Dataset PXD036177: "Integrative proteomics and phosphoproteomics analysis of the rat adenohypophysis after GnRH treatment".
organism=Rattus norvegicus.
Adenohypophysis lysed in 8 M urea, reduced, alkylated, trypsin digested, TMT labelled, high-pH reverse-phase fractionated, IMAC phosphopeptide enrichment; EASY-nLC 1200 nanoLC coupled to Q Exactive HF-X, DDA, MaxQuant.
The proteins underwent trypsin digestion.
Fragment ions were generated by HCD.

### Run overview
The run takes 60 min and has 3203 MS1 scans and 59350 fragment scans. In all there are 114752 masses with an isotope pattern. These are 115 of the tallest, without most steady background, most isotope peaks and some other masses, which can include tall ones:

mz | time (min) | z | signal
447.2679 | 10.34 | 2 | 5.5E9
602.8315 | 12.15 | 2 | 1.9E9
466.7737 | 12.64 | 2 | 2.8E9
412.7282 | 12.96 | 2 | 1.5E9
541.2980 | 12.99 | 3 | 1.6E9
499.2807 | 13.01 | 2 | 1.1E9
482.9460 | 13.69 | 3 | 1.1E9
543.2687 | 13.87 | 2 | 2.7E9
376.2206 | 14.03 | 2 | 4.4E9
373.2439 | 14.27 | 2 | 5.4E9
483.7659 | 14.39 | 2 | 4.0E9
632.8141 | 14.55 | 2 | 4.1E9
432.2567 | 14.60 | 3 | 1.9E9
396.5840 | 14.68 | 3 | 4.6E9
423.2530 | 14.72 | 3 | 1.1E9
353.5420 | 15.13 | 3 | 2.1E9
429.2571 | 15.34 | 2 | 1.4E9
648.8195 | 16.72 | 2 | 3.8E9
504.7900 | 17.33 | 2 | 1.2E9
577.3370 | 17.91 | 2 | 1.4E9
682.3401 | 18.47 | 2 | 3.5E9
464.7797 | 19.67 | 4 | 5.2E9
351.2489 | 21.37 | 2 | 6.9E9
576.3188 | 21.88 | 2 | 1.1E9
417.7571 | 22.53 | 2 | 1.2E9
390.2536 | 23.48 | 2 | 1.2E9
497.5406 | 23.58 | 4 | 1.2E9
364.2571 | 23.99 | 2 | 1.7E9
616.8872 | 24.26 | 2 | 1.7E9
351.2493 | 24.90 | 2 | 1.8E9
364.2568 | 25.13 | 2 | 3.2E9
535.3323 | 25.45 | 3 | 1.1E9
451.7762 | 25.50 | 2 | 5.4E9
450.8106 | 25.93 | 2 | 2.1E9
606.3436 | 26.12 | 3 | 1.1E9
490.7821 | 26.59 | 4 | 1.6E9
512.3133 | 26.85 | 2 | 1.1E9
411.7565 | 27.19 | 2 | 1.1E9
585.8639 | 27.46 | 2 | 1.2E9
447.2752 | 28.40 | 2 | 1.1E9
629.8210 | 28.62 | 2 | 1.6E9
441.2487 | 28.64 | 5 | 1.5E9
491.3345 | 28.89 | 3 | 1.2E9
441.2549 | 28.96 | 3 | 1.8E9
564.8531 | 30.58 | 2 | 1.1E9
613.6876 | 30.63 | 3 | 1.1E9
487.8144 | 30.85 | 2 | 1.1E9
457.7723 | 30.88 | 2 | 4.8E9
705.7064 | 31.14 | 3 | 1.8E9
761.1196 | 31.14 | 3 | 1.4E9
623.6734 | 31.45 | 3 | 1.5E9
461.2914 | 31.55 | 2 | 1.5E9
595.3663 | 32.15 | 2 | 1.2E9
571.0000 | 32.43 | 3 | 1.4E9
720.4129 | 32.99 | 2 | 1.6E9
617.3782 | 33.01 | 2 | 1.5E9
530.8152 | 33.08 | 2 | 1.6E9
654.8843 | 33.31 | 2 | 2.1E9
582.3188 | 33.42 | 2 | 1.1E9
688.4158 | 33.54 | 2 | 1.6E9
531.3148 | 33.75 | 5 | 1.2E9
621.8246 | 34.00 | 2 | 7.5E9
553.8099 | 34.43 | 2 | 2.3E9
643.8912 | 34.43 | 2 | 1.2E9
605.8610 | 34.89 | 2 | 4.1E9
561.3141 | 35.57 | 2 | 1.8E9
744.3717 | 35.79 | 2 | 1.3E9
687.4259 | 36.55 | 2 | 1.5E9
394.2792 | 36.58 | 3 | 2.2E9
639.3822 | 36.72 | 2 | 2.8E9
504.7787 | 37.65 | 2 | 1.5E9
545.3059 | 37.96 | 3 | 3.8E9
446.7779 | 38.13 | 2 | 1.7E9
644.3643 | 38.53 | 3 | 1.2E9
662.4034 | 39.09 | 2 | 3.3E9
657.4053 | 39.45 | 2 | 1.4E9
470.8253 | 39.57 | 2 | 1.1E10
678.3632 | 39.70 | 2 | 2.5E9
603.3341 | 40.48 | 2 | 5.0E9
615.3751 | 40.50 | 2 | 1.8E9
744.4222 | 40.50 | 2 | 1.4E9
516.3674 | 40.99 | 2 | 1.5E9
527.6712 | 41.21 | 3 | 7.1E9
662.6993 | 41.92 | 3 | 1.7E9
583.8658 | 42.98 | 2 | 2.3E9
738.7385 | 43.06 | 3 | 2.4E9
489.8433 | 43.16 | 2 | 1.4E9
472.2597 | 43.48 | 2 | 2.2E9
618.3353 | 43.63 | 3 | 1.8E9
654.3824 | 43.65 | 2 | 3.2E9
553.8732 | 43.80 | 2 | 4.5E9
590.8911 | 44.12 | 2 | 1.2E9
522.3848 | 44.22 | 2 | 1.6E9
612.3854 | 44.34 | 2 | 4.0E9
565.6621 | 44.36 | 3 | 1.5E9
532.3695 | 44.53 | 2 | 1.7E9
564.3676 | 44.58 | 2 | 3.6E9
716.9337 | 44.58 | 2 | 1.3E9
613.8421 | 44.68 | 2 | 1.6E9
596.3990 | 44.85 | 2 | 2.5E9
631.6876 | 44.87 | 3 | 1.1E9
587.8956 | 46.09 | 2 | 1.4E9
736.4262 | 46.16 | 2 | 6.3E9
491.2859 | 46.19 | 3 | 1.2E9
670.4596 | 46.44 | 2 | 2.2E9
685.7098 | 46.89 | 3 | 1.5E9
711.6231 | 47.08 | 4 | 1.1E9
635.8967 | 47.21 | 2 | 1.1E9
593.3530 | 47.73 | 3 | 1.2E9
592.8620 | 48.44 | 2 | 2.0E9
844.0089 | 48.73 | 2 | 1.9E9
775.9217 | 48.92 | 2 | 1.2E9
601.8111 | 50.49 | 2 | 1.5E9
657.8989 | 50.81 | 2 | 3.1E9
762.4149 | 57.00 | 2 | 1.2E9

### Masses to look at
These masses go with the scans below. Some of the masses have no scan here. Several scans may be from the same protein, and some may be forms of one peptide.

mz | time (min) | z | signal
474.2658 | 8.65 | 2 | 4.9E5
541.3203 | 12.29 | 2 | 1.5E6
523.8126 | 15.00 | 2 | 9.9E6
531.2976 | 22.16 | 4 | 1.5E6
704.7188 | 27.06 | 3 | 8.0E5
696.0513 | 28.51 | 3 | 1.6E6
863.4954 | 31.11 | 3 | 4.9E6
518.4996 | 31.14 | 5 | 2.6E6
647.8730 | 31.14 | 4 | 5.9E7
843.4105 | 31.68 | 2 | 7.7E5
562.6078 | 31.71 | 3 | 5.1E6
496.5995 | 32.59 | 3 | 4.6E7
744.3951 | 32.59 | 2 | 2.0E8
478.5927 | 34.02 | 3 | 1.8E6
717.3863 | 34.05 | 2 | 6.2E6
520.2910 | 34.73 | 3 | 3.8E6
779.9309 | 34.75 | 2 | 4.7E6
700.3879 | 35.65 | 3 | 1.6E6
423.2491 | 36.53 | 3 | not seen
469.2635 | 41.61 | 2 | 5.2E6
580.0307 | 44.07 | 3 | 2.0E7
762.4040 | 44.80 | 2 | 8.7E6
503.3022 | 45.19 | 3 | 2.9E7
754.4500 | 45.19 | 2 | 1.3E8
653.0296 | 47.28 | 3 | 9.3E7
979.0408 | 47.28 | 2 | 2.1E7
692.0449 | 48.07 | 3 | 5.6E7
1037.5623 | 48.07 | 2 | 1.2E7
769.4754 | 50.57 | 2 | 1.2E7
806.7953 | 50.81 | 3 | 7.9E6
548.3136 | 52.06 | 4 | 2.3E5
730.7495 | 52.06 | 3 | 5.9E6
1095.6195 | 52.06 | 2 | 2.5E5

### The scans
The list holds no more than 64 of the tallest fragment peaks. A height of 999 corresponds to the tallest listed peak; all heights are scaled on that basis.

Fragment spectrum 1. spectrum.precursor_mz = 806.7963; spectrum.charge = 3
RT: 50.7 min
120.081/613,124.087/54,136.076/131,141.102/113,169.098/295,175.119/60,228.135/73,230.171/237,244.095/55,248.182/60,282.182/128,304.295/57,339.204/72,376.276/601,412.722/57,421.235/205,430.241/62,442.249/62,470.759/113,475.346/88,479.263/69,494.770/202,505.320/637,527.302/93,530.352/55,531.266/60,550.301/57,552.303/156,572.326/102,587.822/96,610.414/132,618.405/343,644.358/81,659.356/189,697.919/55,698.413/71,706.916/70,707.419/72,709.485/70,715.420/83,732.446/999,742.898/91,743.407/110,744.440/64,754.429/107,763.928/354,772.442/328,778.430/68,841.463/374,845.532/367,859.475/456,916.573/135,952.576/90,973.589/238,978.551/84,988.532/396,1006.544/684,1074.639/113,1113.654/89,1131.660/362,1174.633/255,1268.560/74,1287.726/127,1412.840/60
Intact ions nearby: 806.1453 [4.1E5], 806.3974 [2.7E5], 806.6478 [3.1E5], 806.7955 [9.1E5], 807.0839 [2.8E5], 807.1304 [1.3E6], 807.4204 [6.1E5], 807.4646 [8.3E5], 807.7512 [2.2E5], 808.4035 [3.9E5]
Peak labels:
376.276  y1
505.320  y2
618.405  y3
732.446  y4
845.532  y5
916.573  y6
973.589  y7
1074.639  y8
1131.660  y9
1412.840  y12
706.916  y12²⁺
572.326  b3
659.356  b4
772.442  b5
859.475  b6
1006.544  b7
1174.633  b9
1287.726  b10
715.420  y4-NH3
1113.654  y9-H2O
697.919  y12-H2O²⁺
698.413  y12-NH3²⁺
754.429  b5-H2O
841.463  b6-H2O
988.532  b7-H2O
978.551  a7
141.102  internal PA-CO
169.098  internal PA
228.135  internal IN
282.182  internal PAL
339.204  internal PALG
120.081  F immonium
230.171  intact tag
707.419  y12²⁺ isotope
Best hit: (tmt)-DINSISFPALGTGAINLEK(tmt)
ID confidence: 99%
From: Poly (ADP-ribose) polymerase family, member 9 (Parp9, A0A8I6AD67)

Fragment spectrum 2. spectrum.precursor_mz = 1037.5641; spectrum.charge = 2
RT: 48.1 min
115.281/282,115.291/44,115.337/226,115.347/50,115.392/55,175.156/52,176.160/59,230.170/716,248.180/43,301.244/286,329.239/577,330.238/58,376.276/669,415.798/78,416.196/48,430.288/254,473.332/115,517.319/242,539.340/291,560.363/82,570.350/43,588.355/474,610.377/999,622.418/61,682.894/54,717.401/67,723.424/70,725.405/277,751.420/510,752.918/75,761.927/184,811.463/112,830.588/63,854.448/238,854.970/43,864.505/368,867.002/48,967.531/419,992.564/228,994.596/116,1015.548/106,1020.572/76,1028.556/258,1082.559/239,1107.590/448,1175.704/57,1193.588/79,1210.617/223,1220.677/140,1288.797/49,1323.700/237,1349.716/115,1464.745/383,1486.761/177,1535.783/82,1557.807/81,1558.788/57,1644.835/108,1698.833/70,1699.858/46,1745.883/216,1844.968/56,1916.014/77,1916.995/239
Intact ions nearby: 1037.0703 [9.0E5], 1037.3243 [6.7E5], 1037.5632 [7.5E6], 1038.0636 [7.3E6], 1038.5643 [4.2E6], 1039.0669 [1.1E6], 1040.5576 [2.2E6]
Peak labels:
376.276  y1
539.340  y2
610.377  y3
725.405  y4
854.448  y5
967.531  y6
1082.559  y7
1210.617  y8
1323.700  y9
1486.761  y10
1557.807  y11
1644.835  y12
1745.883  y13
329.239  b1
430.288  b2
517.319  b3
588.355  b4
751.420  b5
864.505  b6
992.564  b7
1107.590  b8
1220.677  b9
1349.716  b10
1464.745  b11
1535.783  b12
1698.833  b13
1193.588  y8-NH3
570.350  b4-H2O
301.244  a1
560.363  a4
723.424  a5
1028.556  parent-H2O²⁺
230.170  intact tag
Best hit: (tmt)-VTSAYLQDIEDAYK(tmt)
ID confidence: 99%
From: NADH dehydrogenase [ubiquinone] 1 alpha subcomplex subunit 10, mitochondrial (Ndufa10, Q561S0)

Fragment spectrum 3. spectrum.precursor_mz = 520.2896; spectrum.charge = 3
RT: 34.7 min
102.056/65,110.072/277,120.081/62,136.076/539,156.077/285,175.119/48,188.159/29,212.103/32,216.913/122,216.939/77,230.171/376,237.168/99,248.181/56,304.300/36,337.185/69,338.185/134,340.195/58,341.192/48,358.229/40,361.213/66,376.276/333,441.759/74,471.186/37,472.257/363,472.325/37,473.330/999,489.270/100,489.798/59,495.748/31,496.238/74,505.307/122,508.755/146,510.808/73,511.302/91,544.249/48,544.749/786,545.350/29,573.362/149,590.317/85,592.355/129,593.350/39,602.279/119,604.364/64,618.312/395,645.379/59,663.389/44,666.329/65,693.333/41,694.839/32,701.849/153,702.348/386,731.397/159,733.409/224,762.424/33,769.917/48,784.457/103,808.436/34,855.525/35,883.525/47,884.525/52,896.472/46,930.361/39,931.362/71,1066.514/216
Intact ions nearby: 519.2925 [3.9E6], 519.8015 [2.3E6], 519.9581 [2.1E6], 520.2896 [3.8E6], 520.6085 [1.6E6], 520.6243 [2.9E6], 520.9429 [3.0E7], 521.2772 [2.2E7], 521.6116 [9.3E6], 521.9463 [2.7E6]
Peak labels:
376.276  y1
592.355  y3
663.389  y4
358.229  b1
604.364  b3
733.409  b4
896.472  b5
645.379  y4-H2O
808.436  y5-H2O
102.056  E immonium
120.081  F immonium
136.076  Y immonium
230.171  intact tag
Best hit: (tmt)-QFVEYASEK(tmt)
ID confidence: 99%
From: Mitofusin-2 (Mfn2, Q8R500)

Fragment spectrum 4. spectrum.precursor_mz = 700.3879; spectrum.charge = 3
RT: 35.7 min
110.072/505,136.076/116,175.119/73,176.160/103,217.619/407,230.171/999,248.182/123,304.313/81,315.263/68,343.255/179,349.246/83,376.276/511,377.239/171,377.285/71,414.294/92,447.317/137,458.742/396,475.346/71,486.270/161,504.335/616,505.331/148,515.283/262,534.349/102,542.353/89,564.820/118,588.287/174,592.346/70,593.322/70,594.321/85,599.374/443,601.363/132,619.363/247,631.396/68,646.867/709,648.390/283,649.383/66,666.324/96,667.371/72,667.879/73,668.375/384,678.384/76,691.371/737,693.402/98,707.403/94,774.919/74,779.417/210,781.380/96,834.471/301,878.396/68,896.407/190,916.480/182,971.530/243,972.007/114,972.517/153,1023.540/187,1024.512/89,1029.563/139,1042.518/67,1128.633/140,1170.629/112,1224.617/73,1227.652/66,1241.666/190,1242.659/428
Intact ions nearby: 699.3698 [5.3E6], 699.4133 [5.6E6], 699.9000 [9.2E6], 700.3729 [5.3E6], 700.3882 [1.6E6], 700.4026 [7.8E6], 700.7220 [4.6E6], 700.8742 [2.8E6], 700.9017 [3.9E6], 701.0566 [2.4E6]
Peak labels:
376.276  y1
447.317  y2
534.349  y3
648.390  y4
834.471  y5
971.530  y6
486.270  y6²⁺
592.346  y8²⁺
779.417  b5
916.480  b6
458.742  b6²⁺
1029.563  b7
515.283  b7²⁺
1128.633  b8
564.820  b8²⁺
110.072  H immonium
136.076  Y immonium
230.171  intact tag
Best hit: (tmt)-YSGELHLVHWNSAK(tmt)
ID confidence: 99%
From: Carbonic anhydrase 1 (Ca1, B0BNN3)

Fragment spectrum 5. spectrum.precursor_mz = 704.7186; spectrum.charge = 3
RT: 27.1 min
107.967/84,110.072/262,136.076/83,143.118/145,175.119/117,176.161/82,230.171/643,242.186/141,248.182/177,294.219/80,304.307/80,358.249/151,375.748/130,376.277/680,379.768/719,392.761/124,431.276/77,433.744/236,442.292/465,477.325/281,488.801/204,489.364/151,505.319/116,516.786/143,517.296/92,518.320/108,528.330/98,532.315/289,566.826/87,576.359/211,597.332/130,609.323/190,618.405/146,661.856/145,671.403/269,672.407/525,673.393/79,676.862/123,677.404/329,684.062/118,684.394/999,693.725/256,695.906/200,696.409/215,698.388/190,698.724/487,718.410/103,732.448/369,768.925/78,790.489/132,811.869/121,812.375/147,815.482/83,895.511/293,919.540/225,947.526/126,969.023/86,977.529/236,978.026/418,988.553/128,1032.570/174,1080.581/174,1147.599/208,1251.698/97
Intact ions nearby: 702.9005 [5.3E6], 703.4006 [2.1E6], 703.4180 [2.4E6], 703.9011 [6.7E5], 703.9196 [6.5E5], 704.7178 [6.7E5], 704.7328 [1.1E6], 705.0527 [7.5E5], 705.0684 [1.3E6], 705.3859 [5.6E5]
Peak labels:
376.277  y1
489.364  y2
618.405  y3
732.448  y4
895.511  y5
1032.570  y6
516.786  y6²⁺
1147.599  y7
294.219  b1²⁺
358.249  b2²⁺
433.744  b3²⁺
1080.581  b5
609.323  b6²⁺
110.072  H immonium
136.076  Y immonium
230.171  intact tag
Best hit: (tmt)-K(tmt)QC(triox)VDHYNEIK(tmt)
ID confidence: 90%
From: NADH dehydrogenase [ubiquinone] 1 alpha subcomplex subunit 10, mitochondrial (Ndufa10, Q561S0)

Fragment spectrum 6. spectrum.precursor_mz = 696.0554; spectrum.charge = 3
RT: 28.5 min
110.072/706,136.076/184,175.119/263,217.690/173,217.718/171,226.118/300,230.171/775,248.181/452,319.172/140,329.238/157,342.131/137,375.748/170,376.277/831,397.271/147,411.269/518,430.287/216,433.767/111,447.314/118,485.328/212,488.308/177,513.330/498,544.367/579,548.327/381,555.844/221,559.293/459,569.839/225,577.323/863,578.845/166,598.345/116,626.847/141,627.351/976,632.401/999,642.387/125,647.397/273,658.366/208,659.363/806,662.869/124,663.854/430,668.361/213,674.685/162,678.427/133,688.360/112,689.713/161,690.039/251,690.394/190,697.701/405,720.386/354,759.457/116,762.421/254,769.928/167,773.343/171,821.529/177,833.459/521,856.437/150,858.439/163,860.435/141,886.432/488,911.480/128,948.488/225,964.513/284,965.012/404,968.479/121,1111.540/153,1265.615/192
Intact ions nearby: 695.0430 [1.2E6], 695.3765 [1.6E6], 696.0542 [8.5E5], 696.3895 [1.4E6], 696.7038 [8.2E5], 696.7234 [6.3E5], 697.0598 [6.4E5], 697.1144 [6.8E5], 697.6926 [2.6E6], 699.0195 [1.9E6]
Peak labels:
376.277  y1
548.327  y3
647.397  y4
762.421  y5
833.459  y6
948.488  y7
1111.540  y8
1265.615  y10
375.748  b2²⁺
821.529  b3
411.269  b3²⁺
488.308  b5²⁺
569.839  b6²⁺
627.351  b7²⁺
662.869  b8²⁺
720.386  b9²⁺
769.928  b10²⁺
226.118  internal APG
136.076  Y immonium
230.171  intact tag
Best hit: (tmt)-K(tmt)YAPGYN(deam)ADVGDK(tmt)
ID confidence: 99%
From: NADH dehydrogenase [ubiquinone] 1 alpha subcomplex subunit 10, mitochondrial (Ndufa10, Q561S0)

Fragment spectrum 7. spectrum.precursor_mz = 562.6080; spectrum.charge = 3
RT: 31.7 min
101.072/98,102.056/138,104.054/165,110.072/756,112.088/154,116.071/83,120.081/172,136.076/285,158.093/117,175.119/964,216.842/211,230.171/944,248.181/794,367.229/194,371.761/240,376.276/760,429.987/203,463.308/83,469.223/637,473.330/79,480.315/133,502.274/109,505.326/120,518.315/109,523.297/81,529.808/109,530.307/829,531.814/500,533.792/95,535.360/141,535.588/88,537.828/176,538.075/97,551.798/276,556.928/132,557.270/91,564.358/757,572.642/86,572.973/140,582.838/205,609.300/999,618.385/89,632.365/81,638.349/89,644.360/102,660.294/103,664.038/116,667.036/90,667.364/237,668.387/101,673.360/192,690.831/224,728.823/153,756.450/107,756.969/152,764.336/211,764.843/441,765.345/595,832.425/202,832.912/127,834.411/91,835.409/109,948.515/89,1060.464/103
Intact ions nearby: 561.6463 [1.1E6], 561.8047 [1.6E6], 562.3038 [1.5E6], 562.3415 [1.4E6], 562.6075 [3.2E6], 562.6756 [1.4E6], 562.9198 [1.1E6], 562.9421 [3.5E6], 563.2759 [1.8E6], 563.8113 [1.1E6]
Peak labels:
175.119  y1
469.223  y3
660.294  y11²⁺
367.229  b1
480.315  b2
609.300  b9²⁺
690.831  b10²⁺
158.093  y1-NH3
556.928  parent-NH3³⁺
101.072  Q immonium
104.054  M immonium
110.072  H immonium
112.088  R-NH3 immonium
136.076  Y immonium
230.171  intact tag
Best hit: (tmt)-HIMGQNVADYMR and a sodium ion in place of a proton (+21.982 Da), position not fixed by the fragments
ID confidence: 90%
From: Large ribosomal subunit protein uL18 (Rpl5, P09895)

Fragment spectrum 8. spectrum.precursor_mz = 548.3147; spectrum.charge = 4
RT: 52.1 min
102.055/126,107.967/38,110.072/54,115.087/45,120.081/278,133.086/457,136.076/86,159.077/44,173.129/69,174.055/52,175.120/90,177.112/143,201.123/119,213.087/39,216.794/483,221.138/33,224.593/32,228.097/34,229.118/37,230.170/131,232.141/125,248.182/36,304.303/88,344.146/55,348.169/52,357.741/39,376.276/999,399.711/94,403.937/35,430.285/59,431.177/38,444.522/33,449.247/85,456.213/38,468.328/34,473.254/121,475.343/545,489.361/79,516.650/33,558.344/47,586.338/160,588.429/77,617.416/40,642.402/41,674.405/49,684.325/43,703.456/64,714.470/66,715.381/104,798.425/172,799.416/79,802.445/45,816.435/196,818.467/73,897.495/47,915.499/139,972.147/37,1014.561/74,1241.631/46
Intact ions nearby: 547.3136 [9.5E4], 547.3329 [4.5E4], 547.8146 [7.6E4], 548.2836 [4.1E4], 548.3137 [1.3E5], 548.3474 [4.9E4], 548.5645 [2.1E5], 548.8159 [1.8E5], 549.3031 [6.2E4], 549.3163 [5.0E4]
Peak labels:
376.276  y1
475.343  y2
588.429  y3
703.456  y4
818.467  y5
473.254  b2
586.338  b3
715.381  b4
816.435  b5
915.499  b6
1014.561  b7
798.425  b5-H2O
799.416  b5-NH3
897.495  b6-H2O
558.344  a3
159.077  internal TG
173.129  internal TV-CO
201.123  internal TV
229.118  internal LD
344.146  internal LDD
431.177  internal SLDD
102.055  E immonium
230.170  intact tag
Best hit: (tmt)-ENIETVVTGSLDDLVK(tmt)
ID confidence: 99%
From: Superkiller complex protein 8 (Skic8, Q4V7A0)

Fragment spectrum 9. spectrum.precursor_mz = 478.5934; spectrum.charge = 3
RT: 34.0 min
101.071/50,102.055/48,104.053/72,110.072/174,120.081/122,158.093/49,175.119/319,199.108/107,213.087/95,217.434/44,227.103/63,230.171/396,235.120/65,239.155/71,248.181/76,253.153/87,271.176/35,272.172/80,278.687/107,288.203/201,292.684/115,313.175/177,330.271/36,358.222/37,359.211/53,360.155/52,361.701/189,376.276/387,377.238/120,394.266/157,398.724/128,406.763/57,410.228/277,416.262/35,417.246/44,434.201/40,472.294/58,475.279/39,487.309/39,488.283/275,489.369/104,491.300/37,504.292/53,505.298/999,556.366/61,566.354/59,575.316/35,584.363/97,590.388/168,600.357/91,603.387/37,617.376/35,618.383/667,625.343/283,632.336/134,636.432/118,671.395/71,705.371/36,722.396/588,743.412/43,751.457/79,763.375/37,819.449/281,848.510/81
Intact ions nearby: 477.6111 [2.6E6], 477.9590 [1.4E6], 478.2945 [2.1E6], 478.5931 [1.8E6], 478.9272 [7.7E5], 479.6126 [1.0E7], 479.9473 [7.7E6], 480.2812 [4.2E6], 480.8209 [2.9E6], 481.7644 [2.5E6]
Peak labels:
175.119  y1
288.203  y2
416.262  y3
632.336  y5
763.375  y6
359.211  b1
472.294  b2
600.357  b3
671.395  b4
158.093  y1-NH3
271.176  y2-NH3
101.071  Q immonium
102.055  E immonium
104.053  M immonium
230.171  intact tag
Best hit: (tmt)-ELQAMSEQLR
ID confidence: 90%
From: RAN binding protein 9 (Ranbp9, A0A8I5Y176)

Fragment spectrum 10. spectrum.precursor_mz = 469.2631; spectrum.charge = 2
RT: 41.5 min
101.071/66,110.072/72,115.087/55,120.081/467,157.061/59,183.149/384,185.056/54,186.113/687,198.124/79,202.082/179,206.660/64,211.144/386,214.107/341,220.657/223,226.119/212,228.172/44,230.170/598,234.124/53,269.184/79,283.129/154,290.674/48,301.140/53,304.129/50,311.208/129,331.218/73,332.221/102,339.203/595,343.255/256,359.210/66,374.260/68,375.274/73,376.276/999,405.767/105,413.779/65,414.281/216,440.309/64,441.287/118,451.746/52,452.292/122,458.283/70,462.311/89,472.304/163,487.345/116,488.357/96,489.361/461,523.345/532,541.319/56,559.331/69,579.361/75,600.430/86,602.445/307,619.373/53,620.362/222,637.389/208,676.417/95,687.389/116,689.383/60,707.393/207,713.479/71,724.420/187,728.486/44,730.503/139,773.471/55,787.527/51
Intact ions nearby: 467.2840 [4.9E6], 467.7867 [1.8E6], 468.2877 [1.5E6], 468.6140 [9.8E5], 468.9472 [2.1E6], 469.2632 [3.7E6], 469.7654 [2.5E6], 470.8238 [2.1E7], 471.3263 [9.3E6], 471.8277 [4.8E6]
Peak labels: -
Best hit: unidentified

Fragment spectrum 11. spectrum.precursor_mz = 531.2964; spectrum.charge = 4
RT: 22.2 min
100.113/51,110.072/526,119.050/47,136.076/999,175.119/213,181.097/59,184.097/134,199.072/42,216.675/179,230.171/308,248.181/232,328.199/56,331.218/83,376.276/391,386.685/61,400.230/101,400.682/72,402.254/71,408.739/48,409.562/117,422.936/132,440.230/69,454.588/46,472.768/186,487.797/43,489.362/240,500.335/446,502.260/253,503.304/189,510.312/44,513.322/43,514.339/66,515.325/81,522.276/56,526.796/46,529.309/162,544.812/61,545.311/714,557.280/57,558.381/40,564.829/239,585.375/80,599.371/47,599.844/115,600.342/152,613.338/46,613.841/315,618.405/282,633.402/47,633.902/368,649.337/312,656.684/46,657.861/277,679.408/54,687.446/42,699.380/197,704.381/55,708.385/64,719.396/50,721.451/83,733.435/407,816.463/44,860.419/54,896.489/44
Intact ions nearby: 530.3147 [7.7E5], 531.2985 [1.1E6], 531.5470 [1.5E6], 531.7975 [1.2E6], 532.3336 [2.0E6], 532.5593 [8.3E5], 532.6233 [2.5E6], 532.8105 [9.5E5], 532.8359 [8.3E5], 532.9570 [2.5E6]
Against scan 5, the neutral mass is about 10.02 Da heavier. Shared peaks include scan 5's y1, y2 and y3.
Peak labels:
376.276  y1
489.362  y2
618.405  y3
733.435  y4
896.489  y5
487.797  b4²⁺
545.311  b5²⁺
613.841  b6²⁺
409.562  b6³⁺
502.260  b8³⁺
526.796  parent-H2O⁴⁺
110.072  H immonium
136.076  Y immonium
230.171  intact tag
Best hit: (tmt)-K(tmt)QC(cam)VDHYN(deam)EIK(tmt)
ID confidence: 99%
From: NADH dehydrogenase [ubiquinone] 1 alpha subcomplex subunit 10, mitochondrial (Ndufa10, Q561S0)

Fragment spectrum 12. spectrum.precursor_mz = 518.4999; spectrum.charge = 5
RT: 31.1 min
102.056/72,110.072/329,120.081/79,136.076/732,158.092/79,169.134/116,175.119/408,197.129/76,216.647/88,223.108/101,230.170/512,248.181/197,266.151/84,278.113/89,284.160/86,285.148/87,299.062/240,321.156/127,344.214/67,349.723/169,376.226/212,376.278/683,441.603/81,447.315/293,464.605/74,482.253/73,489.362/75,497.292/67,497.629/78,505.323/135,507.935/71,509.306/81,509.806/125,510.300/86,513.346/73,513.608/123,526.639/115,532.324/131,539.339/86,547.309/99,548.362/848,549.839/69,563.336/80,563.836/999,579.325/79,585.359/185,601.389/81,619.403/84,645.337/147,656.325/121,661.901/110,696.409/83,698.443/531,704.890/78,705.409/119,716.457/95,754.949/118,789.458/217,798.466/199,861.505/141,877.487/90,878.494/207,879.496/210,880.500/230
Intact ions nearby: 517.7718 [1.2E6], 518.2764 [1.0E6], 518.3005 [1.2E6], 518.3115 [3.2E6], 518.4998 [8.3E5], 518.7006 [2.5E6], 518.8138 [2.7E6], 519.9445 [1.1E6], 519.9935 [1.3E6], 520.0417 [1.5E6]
Peak labels:
376.278  y1
447.315  y2
548.362  y3
619.403  y4
716.457  y5
497.292  y7²⁺
482.253  b2
285.148  b3²⁺
656.325  b4
563.836  b6²⁺
376.226  b6³⁺
661.901  b8²⁺
441.603  b8³⁺
705.409  b9²⁺
754.949  b10²⁺
798.466  b11²⁺
601.389  y4-H2O
698.443  y5-H2O
349.723  y5-H2O²⁺
696.409  b9-H2O²⁺
789.458  b11-H2O²⁺
169.134  internal PV-CO
197.129  internal PV
266.151  internal PVS-H2O
278.113  internal YN
284.160  internal PVS
110.072  H immonium
136.076  Y immonium
230.170  intact tag
Best hit: (tmt)-HDSSLK(tmt)PVSVSYNPATAK(tmt)
ID confidence: 99%
From: Carbonic anhydrase 1 (Ca1, B0BNN3)

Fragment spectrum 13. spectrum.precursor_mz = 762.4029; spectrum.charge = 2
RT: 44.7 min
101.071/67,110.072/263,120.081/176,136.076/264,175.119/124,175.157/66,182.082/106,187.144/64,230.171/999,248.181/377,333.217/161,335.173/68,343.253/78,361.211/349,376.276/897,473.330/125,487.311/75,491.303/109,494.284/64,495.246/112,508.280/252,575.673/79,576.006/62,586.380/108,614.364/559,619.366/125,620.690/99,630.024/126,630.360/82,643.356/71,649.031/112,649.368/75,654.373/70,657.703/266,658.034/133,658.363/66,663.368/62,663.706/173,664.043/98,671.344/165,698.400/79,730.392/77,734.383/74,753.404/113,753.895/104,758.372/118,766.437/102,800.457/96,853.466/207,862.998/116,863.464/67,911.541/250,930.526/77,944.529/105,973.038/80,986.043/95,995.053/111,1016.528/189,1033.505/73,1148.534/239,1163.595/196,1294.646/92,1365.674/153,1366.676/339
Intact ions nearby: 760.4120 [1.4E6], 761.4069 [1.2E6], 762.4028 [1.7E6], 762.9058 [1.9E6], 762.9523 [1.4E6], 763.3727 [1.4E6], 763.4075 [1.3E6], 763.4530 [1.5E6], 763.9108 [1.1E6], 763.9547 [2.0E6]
Peak labels:
376.276  y1
491.303  y2
619.366  y3
766.437  y4
853.466  y5
1016.528  y6
1163.595  y7
361.211  b1
508.280  b2
671.344  b3
758.372  b4
1033.505  b6
1148.534  b7
333.217  a1
643.356  a3
753.404  parent-H2O²⁺
753.895  parent-NH3²⁺
101.071  Q immonium
120.081  F immonium
136.076  Y immonium
230.171  intact tag
Best hit: (tmt)-MFYSFQDK(tmt)
ID confidence: 99%
From: non-specific serine/threonine protein kinase (Stk38, A0A8I6GKQ3)

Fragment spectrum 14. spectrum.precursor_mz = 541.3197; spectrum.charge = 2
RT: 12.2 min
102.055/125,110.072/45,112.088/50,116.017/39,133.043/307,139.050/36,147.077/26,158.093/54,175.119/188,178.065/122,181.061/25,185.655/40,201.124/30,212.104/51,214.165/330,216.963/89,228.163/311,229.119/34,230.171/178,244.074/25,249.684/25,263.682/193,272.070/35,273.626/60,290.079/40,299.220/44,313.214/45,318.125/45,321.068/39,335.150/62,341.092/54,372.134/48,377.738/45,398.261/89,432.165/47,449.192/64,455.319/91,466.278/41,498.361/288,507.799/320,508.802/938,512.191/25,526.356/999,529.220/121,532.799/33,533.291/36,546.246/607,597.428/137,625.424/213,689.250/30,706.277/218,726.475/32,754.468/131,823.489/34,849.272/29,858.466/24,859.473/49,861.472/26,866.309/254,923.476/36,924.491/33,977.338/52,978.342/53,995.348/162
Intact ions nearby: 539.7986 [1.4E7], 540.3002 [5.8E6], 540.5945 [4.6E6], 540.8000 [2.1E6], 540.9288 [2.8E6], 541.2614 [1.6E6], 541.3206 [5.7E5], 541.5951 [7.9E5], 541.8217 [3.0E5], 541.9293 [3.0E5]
Peak labels:
175.119  y1
158.093  y1-NH3
532.799  parent-NH3²⁺
102.055  E immonium
110.072  H immonium
112.088  R-NH3 immonium
230.171  intact tag
Best hit: (tmt)-EQVAHIR
ID confidence: 60%
From: a variant or close relative of non-specific serine/threonine protein kinase (Stk38, A0A8I6GKQ3), if the peptide is right

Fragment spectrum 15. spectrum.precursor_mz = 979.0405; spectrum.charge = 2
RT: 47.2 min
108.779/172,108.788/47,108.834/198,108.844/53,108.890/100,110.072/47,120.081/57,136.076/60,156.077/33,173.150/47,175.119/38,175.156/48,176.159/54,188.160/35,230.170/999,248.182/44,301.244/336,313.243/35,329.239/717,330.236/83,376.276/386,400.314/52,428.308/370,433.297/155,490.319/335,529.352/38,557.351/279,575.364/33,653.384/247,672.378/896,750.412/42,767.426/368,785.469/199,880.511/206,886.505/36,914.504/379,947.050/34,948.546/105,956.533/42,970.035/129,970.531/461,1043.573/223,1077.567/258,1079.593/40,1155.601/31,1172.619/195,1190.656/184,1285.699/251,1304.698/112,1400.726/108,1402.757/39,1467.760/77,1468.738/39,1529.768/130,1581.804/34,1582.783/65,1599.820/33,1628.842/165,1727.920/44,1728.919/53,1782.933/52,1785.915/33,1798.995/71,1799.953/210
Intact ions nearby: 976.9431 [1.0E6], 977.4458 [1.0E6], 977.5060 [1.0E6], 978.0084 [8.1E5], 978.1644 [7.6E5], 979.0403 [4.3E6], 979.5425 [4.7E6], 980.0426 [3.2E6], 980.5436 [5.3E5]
Peak labels:
376.276  y1
490.319  y2
653.384  y3
767.426  y4
880.511  y5
1043.573  y6
1172.619  y7
1285.699  y8
1400.726  y9
1529.768  y10
1628.842  y11
329.239  b1
428.308  b2
557.351  b3
672.378  b4
785.469  b5
914.504  b6
1077.567  b7
1190.656  b8
1304.698  b9
1467.760  b10
1581.804  b11
301.244  a1
400.314  a2
529.352  a3
886.505  a6
970.035  parent-H2O²⁺
970.531  parent-NH3²⁺
136.076  Y immonium
230.170  intact tag
Best hit: (tmt)-VVEDIEYLNYNK(tmt)
ID confidence: 99%
From: NADH dehydrogenase [ubiquinone] 1 alpha subcomplex subunit 10, mitochondrial (Ndufa10, Q561S0)

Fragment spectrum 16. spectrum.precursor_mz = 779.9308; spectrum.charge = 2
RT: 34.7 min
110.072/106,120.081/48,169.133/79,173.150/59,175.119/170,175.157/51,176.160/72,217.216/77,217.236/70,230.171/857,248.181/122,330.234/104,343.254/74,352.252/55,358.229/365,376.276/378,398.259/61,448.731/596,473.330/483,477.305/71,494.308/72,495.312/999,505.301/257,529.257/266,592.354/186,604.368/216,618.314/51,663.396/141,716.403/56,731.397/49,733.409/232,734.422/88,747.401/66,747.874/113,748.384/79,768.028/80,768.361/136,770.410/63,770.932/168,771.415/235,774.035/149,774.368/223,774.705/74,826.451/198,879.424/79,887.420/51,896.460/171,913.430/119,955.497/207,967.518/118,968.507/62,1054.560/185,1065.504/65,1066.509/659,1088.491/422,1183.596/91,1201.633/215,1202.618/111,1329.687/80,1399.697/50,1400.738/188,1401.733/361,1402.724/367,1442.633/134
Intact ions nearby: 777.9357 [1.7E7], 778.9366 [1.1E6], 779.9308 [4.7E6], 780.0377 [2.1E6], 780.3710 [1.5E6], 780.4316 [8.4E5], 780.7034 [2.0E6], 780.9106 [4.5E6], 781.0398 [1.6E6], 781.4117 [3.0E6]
The same neutral mass as scan 3, in a different charge state and at about the same time. Recurring here: scan 3's b1, b3, b4, b5, y1, y3 and y4.
Peak labels:
376.276  y1
592.354  y3
663.396  y4
826.451  y5
955.497  y6
1201.633  y8
358.229  b1
505.301  b2
604.368  b3
733.409  b4
896.460  b5
967.518  b6
1054.560  b7
1183.596  b8
330.234  a1
477.305  a2
770.932  parent-H2O²⁺
771.415  parent-NH3²⁺
120.081  F immonium
230.171  intact tag
Best hit: (tmt)-QFVEYASEK(tmt)
ID confidence: 99%
From: Mitofusin-2 (Mfn2, Q8R500)

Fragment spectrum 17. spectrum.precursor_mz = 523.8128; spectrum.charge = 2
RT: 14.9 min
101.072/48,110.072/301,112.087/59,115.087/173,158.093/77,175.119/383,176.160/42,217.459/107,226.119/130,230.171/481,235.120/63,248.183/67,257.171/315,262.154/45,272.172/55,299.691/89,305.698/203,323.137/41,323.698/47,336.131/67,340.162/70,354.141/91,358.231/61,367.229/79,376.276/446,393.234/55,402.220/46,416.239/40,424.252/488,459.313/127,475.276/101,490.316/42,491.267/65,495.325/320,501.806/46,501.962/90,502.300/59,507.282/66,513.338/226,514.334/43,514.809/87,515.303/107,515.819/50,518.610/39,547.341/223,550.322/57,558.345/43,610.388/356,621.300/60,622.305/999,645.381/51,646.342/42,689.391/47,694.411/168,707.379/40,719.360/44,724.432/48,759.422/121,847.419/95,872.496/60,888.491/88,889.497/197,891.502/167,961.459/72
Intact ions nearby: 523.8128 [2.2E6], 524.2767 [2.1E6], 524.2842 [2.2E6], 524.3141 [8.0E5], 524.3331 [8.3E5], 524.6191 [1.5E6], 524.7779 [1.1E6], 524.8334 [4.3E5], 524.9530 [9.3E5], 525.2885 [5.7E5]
Peak labels:
175.119  y1
689.391  y6
358.231  b1
558.345  b3
645.381  b4
759.422  b5
872.496  b6
158.093  y1-NH3
514.809  parent-H2O²⁺
515.303  parent-NH3²⁺
101.072  Q immonium
112.087  R-NH3 immonium
230.171  intact tag
Best hit: (tmt)-QTVSNLR
ID confidence: 45%
From: Poly (ADP-ribose) polymerase family, member 9 (Parp9, A0A8I6AD67), if the peptide is right

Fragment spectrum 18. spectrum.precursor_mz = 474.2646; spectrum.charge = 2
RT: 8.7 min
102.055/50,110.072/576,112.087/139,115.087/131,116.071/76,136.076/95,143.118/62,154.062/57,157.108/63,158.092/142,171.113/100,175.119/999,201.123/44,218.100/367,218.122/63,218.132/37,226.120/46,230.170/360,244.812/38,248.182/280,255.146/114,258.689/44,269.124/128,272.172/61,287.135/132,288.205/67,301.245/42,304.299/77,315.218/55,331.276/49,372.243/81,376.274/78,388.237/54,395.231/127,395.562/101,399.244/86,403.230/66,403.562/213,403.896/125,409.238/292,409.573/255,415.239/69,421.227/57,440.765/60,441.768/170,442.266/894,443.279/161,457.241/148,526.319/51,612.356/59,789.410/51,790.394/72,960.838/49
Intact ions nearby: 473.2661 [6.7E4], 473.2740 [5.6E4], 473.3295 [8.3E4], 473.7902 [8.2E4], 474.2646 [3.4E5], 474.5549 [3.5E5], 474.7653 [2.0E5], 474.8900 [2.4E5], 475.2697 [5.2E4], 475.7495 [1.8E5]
Peak labels: -
Best hit: not identified

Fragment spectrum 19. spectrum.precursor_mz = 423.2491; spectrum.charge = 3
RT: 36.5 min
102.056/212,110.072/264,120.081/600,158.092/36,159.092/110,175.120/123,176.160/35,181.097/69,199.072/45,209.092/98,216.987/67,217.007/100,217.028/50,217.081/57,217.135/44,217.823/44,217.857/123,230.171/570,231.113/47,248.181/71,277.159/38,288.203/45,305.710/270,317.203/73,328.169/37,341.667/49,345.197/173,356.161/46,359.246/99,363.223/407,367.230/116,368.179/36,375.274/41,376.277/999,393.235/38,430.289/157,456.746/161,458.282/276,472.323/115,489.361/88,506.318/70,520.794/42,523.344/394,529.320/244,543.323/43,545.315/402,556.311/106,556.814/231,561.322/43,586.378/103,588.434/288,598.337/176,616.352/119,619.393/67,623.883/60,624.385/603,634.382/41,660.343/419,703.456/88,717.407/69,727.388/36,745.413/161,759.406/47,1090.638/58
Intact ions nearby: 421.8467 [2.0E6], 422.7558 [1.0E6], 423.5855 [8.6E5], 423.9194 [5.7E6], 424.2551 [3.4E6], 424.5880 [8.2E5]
Peak labels:
376.277  y1
523.344  y2
345.197  b1
458.282  b2
529.320  b3
616.352  b4
359.246  y1-NH3
506.318  y2-NH3
634.382  y3-H2O
598.337  b4-H2O
727.388  b5-H2O
317.203  a1
430.289  a2
102.056  E immonium
120.081  F immonium
230.171  intact tag
Best hit: (tmt)-DIASEFK(tmt)
ID confidence: 99%
From: Similar to RIKEN cDNA 5730596K20 (Predicted) (RGD1309871_predicted, A6HZQ2)

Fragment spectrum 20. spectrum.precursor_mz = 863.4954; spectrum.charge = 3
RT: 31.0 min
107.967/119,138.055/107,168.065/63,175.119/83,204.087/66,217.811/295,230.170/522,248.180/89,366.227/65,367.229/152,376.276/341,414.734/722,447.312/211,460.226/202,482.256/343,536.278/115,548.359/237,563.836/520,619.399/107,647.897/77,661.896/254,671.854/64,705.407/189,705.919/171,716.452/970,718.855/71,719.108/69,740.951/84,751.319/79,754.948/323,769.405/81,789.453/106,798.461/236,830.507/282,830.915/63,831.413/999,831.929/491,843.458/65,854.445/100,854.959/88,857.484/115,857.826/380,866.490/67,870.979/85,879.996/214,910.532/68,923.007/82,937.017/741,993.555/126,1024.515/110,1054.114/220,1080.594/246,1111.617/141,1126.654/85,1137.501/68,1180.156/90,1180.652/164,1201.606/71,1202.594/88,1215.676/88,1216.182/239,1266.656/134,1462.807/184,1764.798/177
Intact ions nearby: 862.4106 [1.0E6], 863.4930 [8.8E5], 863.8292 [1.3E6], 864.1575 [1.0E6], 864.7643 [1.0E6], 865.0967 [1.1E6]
Same neutral mass as scan 12, in a different charge state and at about the same time. The peaks in common include scan 12's b9²⁺, b10²⁺, b11²⁺, y1, y2, y3, y4 and y5.
Peak labels:
376.276  y1
447.312  y2
548.359  y3
619.399  y4
716.452  y5
830.507  y6
993.555  y7
1080.594  y8
1462.807  y12
910.532  y13²⁺
1054.114  y16²⁺
1111.617  y17²⁺
367.229  b1
482.256  b2
769.405  b5
1126.654  b6
563.836  b6²⁺
661.896  b8²⁺
705.407  b9²⁺
754.948  b10²⁺
798.461  b11²⁺
879.996  b12²⁺
937.017  b13²⁺
789.453  b11-H2O²⁺
870.979  b12-H2O²⁺
857.484  parent-H2O³⁺
857.826  parent-NH3³⁺
230.170  intact tag
Best hit: (tmt)-HDSSLK(tmt)PVSVSYNPATAK(tmt)
ID confidence: 99%
From: Carbonic anhydrase 1 (Ca1, B0BNN3)

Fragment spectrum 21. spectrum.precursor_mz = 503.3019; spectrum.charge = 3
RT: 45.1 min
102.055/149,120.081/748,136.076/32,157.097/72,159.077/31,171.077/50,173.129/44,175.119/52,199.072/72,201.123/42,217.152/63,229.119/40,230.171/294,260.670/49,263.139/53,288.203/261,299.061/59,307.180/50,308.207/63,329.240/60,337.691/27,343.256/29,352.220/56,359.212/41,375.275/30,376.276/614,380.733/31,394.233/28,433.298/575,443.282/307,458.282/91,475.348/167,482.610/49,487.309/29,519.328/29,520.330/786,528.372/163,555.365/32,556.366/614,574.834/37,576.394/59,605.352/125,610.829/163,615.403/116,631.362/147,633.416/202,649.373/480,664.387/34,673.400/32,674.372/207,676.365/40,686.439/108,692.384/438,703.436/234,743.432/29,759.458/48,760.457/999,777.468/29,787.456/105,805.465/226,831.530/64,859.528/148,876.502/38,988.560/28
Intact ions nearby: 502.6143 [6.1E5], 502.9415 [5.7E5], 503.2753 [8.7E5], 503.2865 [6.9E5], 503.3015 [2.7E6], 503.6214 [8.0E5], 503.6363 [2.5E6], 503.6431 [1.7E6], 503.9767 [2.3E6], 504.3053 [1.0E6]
Peak labels:
376.276  y1
433.298  y2
217.152  y2²⁺
520.330  y3
260.670  y3²⁺
649.373  y4
805.465  y6
329.240  b1
443.282  b2
556.366  b3
703.436  b4
760.457  b5
859.528  b6
988.560  b7
631.362  y4-H2O
787.456  y6-H2O
394.233  y6-H2O²⁺
743.432  b5-NH3
528.372  a3
831.530  a6
157.097  internal GV
201.123  internal VE-CO
229.119  internal VE
102.055  E immonium
120.081  F immonium
230.171  intact tag
Best hit: (tmt)-VNIFGVESGK(tmt)
ID confidence: 99%
From: Superkiller complex protein 8 (Skic8, Q4V7A0)
Apparently also in the isolation window: (tmt)-EVFSIAGTVK(tmt), charge 3, m/z 503.64; its peaks: b2 458.282, y2 475.348, y3 576.394, b3 605.352, y4 633.416, b4 692.384, b6 876.502

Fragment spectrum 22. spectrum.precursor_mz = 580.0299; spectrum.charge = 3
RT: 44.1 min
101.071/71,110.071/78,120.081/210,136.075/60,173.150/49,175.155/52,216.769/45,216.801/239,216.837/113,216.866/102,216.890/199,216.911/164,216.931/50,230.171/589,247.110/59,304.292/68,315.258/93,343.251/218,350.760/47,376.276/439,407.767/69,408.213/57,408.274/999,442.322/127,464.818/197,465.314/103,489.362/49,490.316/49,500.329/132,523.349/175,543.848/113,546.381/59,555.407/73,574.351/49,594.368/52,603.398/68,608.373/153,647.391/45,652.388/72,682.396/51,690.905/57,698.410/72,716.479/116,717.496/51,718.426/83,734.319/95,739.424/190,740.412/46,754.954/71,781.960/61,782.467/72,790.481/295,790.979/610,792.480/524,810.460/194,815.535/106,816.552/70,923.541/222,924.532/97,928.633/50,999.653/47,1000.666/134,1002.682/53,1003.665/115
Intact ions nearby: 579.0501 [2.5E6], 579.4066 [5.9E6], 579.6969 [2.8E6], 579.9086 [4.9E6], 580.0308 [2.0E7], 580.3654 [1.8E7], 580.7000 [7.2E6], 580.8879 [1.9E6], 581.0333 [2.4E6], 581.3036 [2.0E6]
Against scan 19, the neutral mass is about 470.34 Da heavier. Recurring here: scan 19's y1 and y2. Shifted by that mass: that scan's b1 to 815.535 (b3 here), b2 to 928.633 (b4 here), b3 to 999.653 (b5 here).
Peak labels:
376.276  y1
523.349  y2
652.388  y3
739.424  y4
810.460  y5
923.541  y6
698.410  y8²⁺
343.251  b1
350.760  b2²⁺
815.535  b3
408.274  b3²⁺
928.633  b4
464.818  b4²⁺
999.653  b5
500.329  b5²⁺
543.848  b6²⁺
608.373  b7²⁺
315.258  a1
574.351  parent-NH3³⁺
120.081  F immonium
230.171  intact tag
Best hit: (tmt)-LK(tmt)DIASEFK(tmt)
ID confidence: 99%
From: Similar to RIKEN cDNA 5730596K20 (Predicted) (RGD1309871_predicted, A6HZQ2)

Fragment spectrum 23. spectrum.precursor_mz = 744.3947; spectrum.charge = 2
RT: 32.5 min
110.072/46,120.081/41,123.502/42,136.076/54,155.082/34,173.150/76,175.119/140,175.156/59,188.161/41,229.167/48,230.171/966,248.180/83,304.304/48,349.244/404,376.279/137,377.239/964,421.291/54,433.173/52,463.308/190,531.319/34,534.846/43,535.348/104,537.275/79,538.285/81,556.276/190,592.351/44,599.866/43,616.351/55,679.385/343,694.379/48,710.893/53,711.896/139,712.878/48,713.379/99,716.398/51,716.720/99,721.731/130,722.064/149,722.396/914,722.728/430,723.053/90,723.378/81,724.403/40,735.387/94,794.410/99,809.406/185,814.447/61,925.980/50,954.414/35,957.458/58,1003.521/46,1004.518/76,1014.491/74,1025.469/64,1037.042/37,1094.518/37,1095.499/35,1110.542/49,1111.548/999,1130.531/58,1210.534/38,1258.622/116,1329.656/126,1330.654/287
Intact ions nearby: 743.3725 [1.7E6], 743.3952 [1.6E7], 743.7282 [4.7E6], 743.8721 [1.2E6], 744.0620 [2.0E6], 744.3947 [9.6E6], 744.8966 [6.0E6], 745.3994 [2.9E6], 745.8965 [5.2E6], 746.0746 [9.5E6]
Peak labels:
376.279  y1
463.308  y2
592.351  y3
679.385  y4
794.410  y5
957.458  y6
1014.491  y7
1111.548  y8
556.276  y8²⁺
377.239  b1
531.319  b3
694.379  b4
809.406  b5
1025.469  b7
1094.518  b8-H2O
349.244  a1
735.387  parent-H2O²⁺
155.082  internal PG
433.173  internal PGYD
120.081  F immonium
136.076  Y immonium
230.171  intact tag
Best hit: (tmt)-FPGYDSESK(tmt)
ID confidence: 99%
From: Large ribosomal subunit protein uL18 (Rpl5, P09895)

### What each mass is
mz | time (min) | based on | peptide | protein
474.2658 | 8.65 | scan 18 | not assigned | -
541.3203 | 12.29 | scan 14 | (tmt)-EQVAHIR (uncertain) | a variant or close relative of Stk38, if the peptide is right
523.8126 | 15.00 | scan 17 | (tmt)-QTVSNLR (only a guess) | Parp9, if the peptide is right
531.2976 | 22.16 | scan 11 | (tmt)-K(tmt)QC(cam)VDHYN(deam)EIK(tmt) | Ndufa10
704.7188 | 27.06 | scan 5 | (tmt)-K(tmt)QC(triox)VDHYNEIK(tmt) | Ndufa10
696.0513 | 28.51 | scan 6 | (tmt)-K(tmt)YAPGYN(deam)ADVGDK(tmt) | Ndufa10
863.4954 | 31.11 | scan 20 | (tmt)-HDSSLK(tmt)PVSVSYNPATAK(tmt) | Ca1
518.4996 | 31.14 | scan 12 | (tmt)-HDSSLK(tmt)PVSVSYNPATAK(tmt) | Ca1
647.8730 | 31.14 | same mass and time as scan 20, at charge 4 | (tmt)-HDSSLK(tmt)PVSVSYNPATAK(tmt) | Ca1
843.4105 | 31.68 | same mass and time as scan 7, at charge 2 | (tmt)-HIMGQNVADYMR + a sodium ion in place of a proton (+21.982 Da) (site open) | Rpl5
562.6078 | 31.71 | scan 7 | (tmt)-HIMGQNVADYMR with a sodium ion in place of a proton (+21.982 Da) (unlocalised) | Rpl5
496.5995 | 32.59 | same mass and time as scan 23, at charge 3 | (tmt)-FPGYDSESK(tmt) | Rpl5
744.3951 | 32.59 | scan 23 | (tmt)-FPGYDSESK(tmt) | Rpl5
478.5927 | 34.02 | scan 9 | (tmt)-ELQAMSEQLR | Ranbp9
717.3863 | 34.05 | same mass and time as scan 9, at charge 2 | (tmt)-ELQAMSEQLR | Ranbp9
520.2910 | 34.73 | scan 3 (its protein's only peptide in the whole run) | (tmt)-QFVEYASEK(tmt) | Mfn2 (rests on one peptide)
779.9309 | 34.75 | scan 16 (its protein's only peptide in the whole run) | (tmt)-QFVEYASEK(tmt) | Mfn2 (rests on one peptide)
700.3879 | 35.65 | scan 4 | (tmt)-YSGELHLVHWNSAK(tmt) | Ca1
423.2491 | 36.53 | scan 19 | (tmt)-DIASEFK(tmt) | Similar to RIKEN cDNA 5730596K20 (Predicted) (A6HZQ2)
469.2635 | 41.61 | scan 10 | not assigned | -
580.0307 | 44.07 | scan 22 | (tmt)-LK(tmt)DIASEFK(tmt) | Similar to RIKEN cDNA 5730596K20 (Predicted) (A6HZQ2)
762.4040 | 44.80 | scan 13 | (tmt)-MFYSFQDK(tmt) | Stk38
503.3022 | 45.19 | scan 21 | (tmt)-VNIFGVESGK(tmt) | Skic8
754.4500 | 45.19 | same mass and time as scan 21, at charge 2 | (tmt)-VNIFGVESGK(tmt) | Skic8
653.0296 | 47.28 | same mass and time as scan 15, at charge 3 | (tmt)-VVEDIEYLNYNK(tmt) | Ndufa10
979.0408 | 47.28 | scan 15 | (tmt)-VVEDIEYLNYNK(tmt) | Ndufa10
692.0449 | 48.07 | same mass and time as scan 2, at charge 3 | (tmt)-VTSAYLQDIEDAYK(tmt) | Ndufa10
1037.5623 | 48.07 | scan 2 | (tmt)-VTSAYLQDIEDAYK(tmt) | Ndufa10
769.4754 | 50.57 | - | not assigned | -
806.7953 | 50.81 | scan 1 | (tmt)-DINSISFPALGTGAINLEK(tmt) | Parp9
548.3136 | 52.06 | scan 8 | (tmt)-ENIETVVTGSLDDLVK(tmt) | Skic8
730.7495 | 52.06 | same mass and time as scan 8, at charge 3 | (tmt)-ENIETVVTGSLDDLVK(tmt) | Skic8
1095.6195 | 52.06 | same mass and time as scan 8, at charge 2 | (tmt)-ENIETVVTGSLDDLVK(tmt) | Skic8

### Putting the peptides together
- Scans 2, 5, 6, 11 and 15: 4 peptides of NADH dehydrogenase [ubiquinone] 1 alpha subcomplex subunit 10, mitochondrial (Ndufa10, Q561S0). These scans cover residues 181-191, 229-242, 269-280 and 338-350 of its 355 residues.
- Scans 4, 12 and 20: 2 peptides of Carbonic anhydrase 1 (Ca1, B0BNN3). These scans cover residues 41-58 and 115-128 of its 261 residues.
- Scans 7 and 23: 2 peptides of Large ribosomal subunit protein uL18 (Rpl5, P09895). These scans cover residues 180-188 and 198-209 of its 297 residues.
- Scans 8 and 21: 2 peptides of Superkiller complex protein 8 (Skic8, Q4V7A0). These scans cover residues 30-45 and 130-139 of its 305 residues.
- Scans 19 and 22: 2 peptides of Similar to RIKEN cDNA 5730596K20 (Predicted) (RGD1309871_predicted, A6HZQ2). These scans cover residues 313-321 of its 572 residues.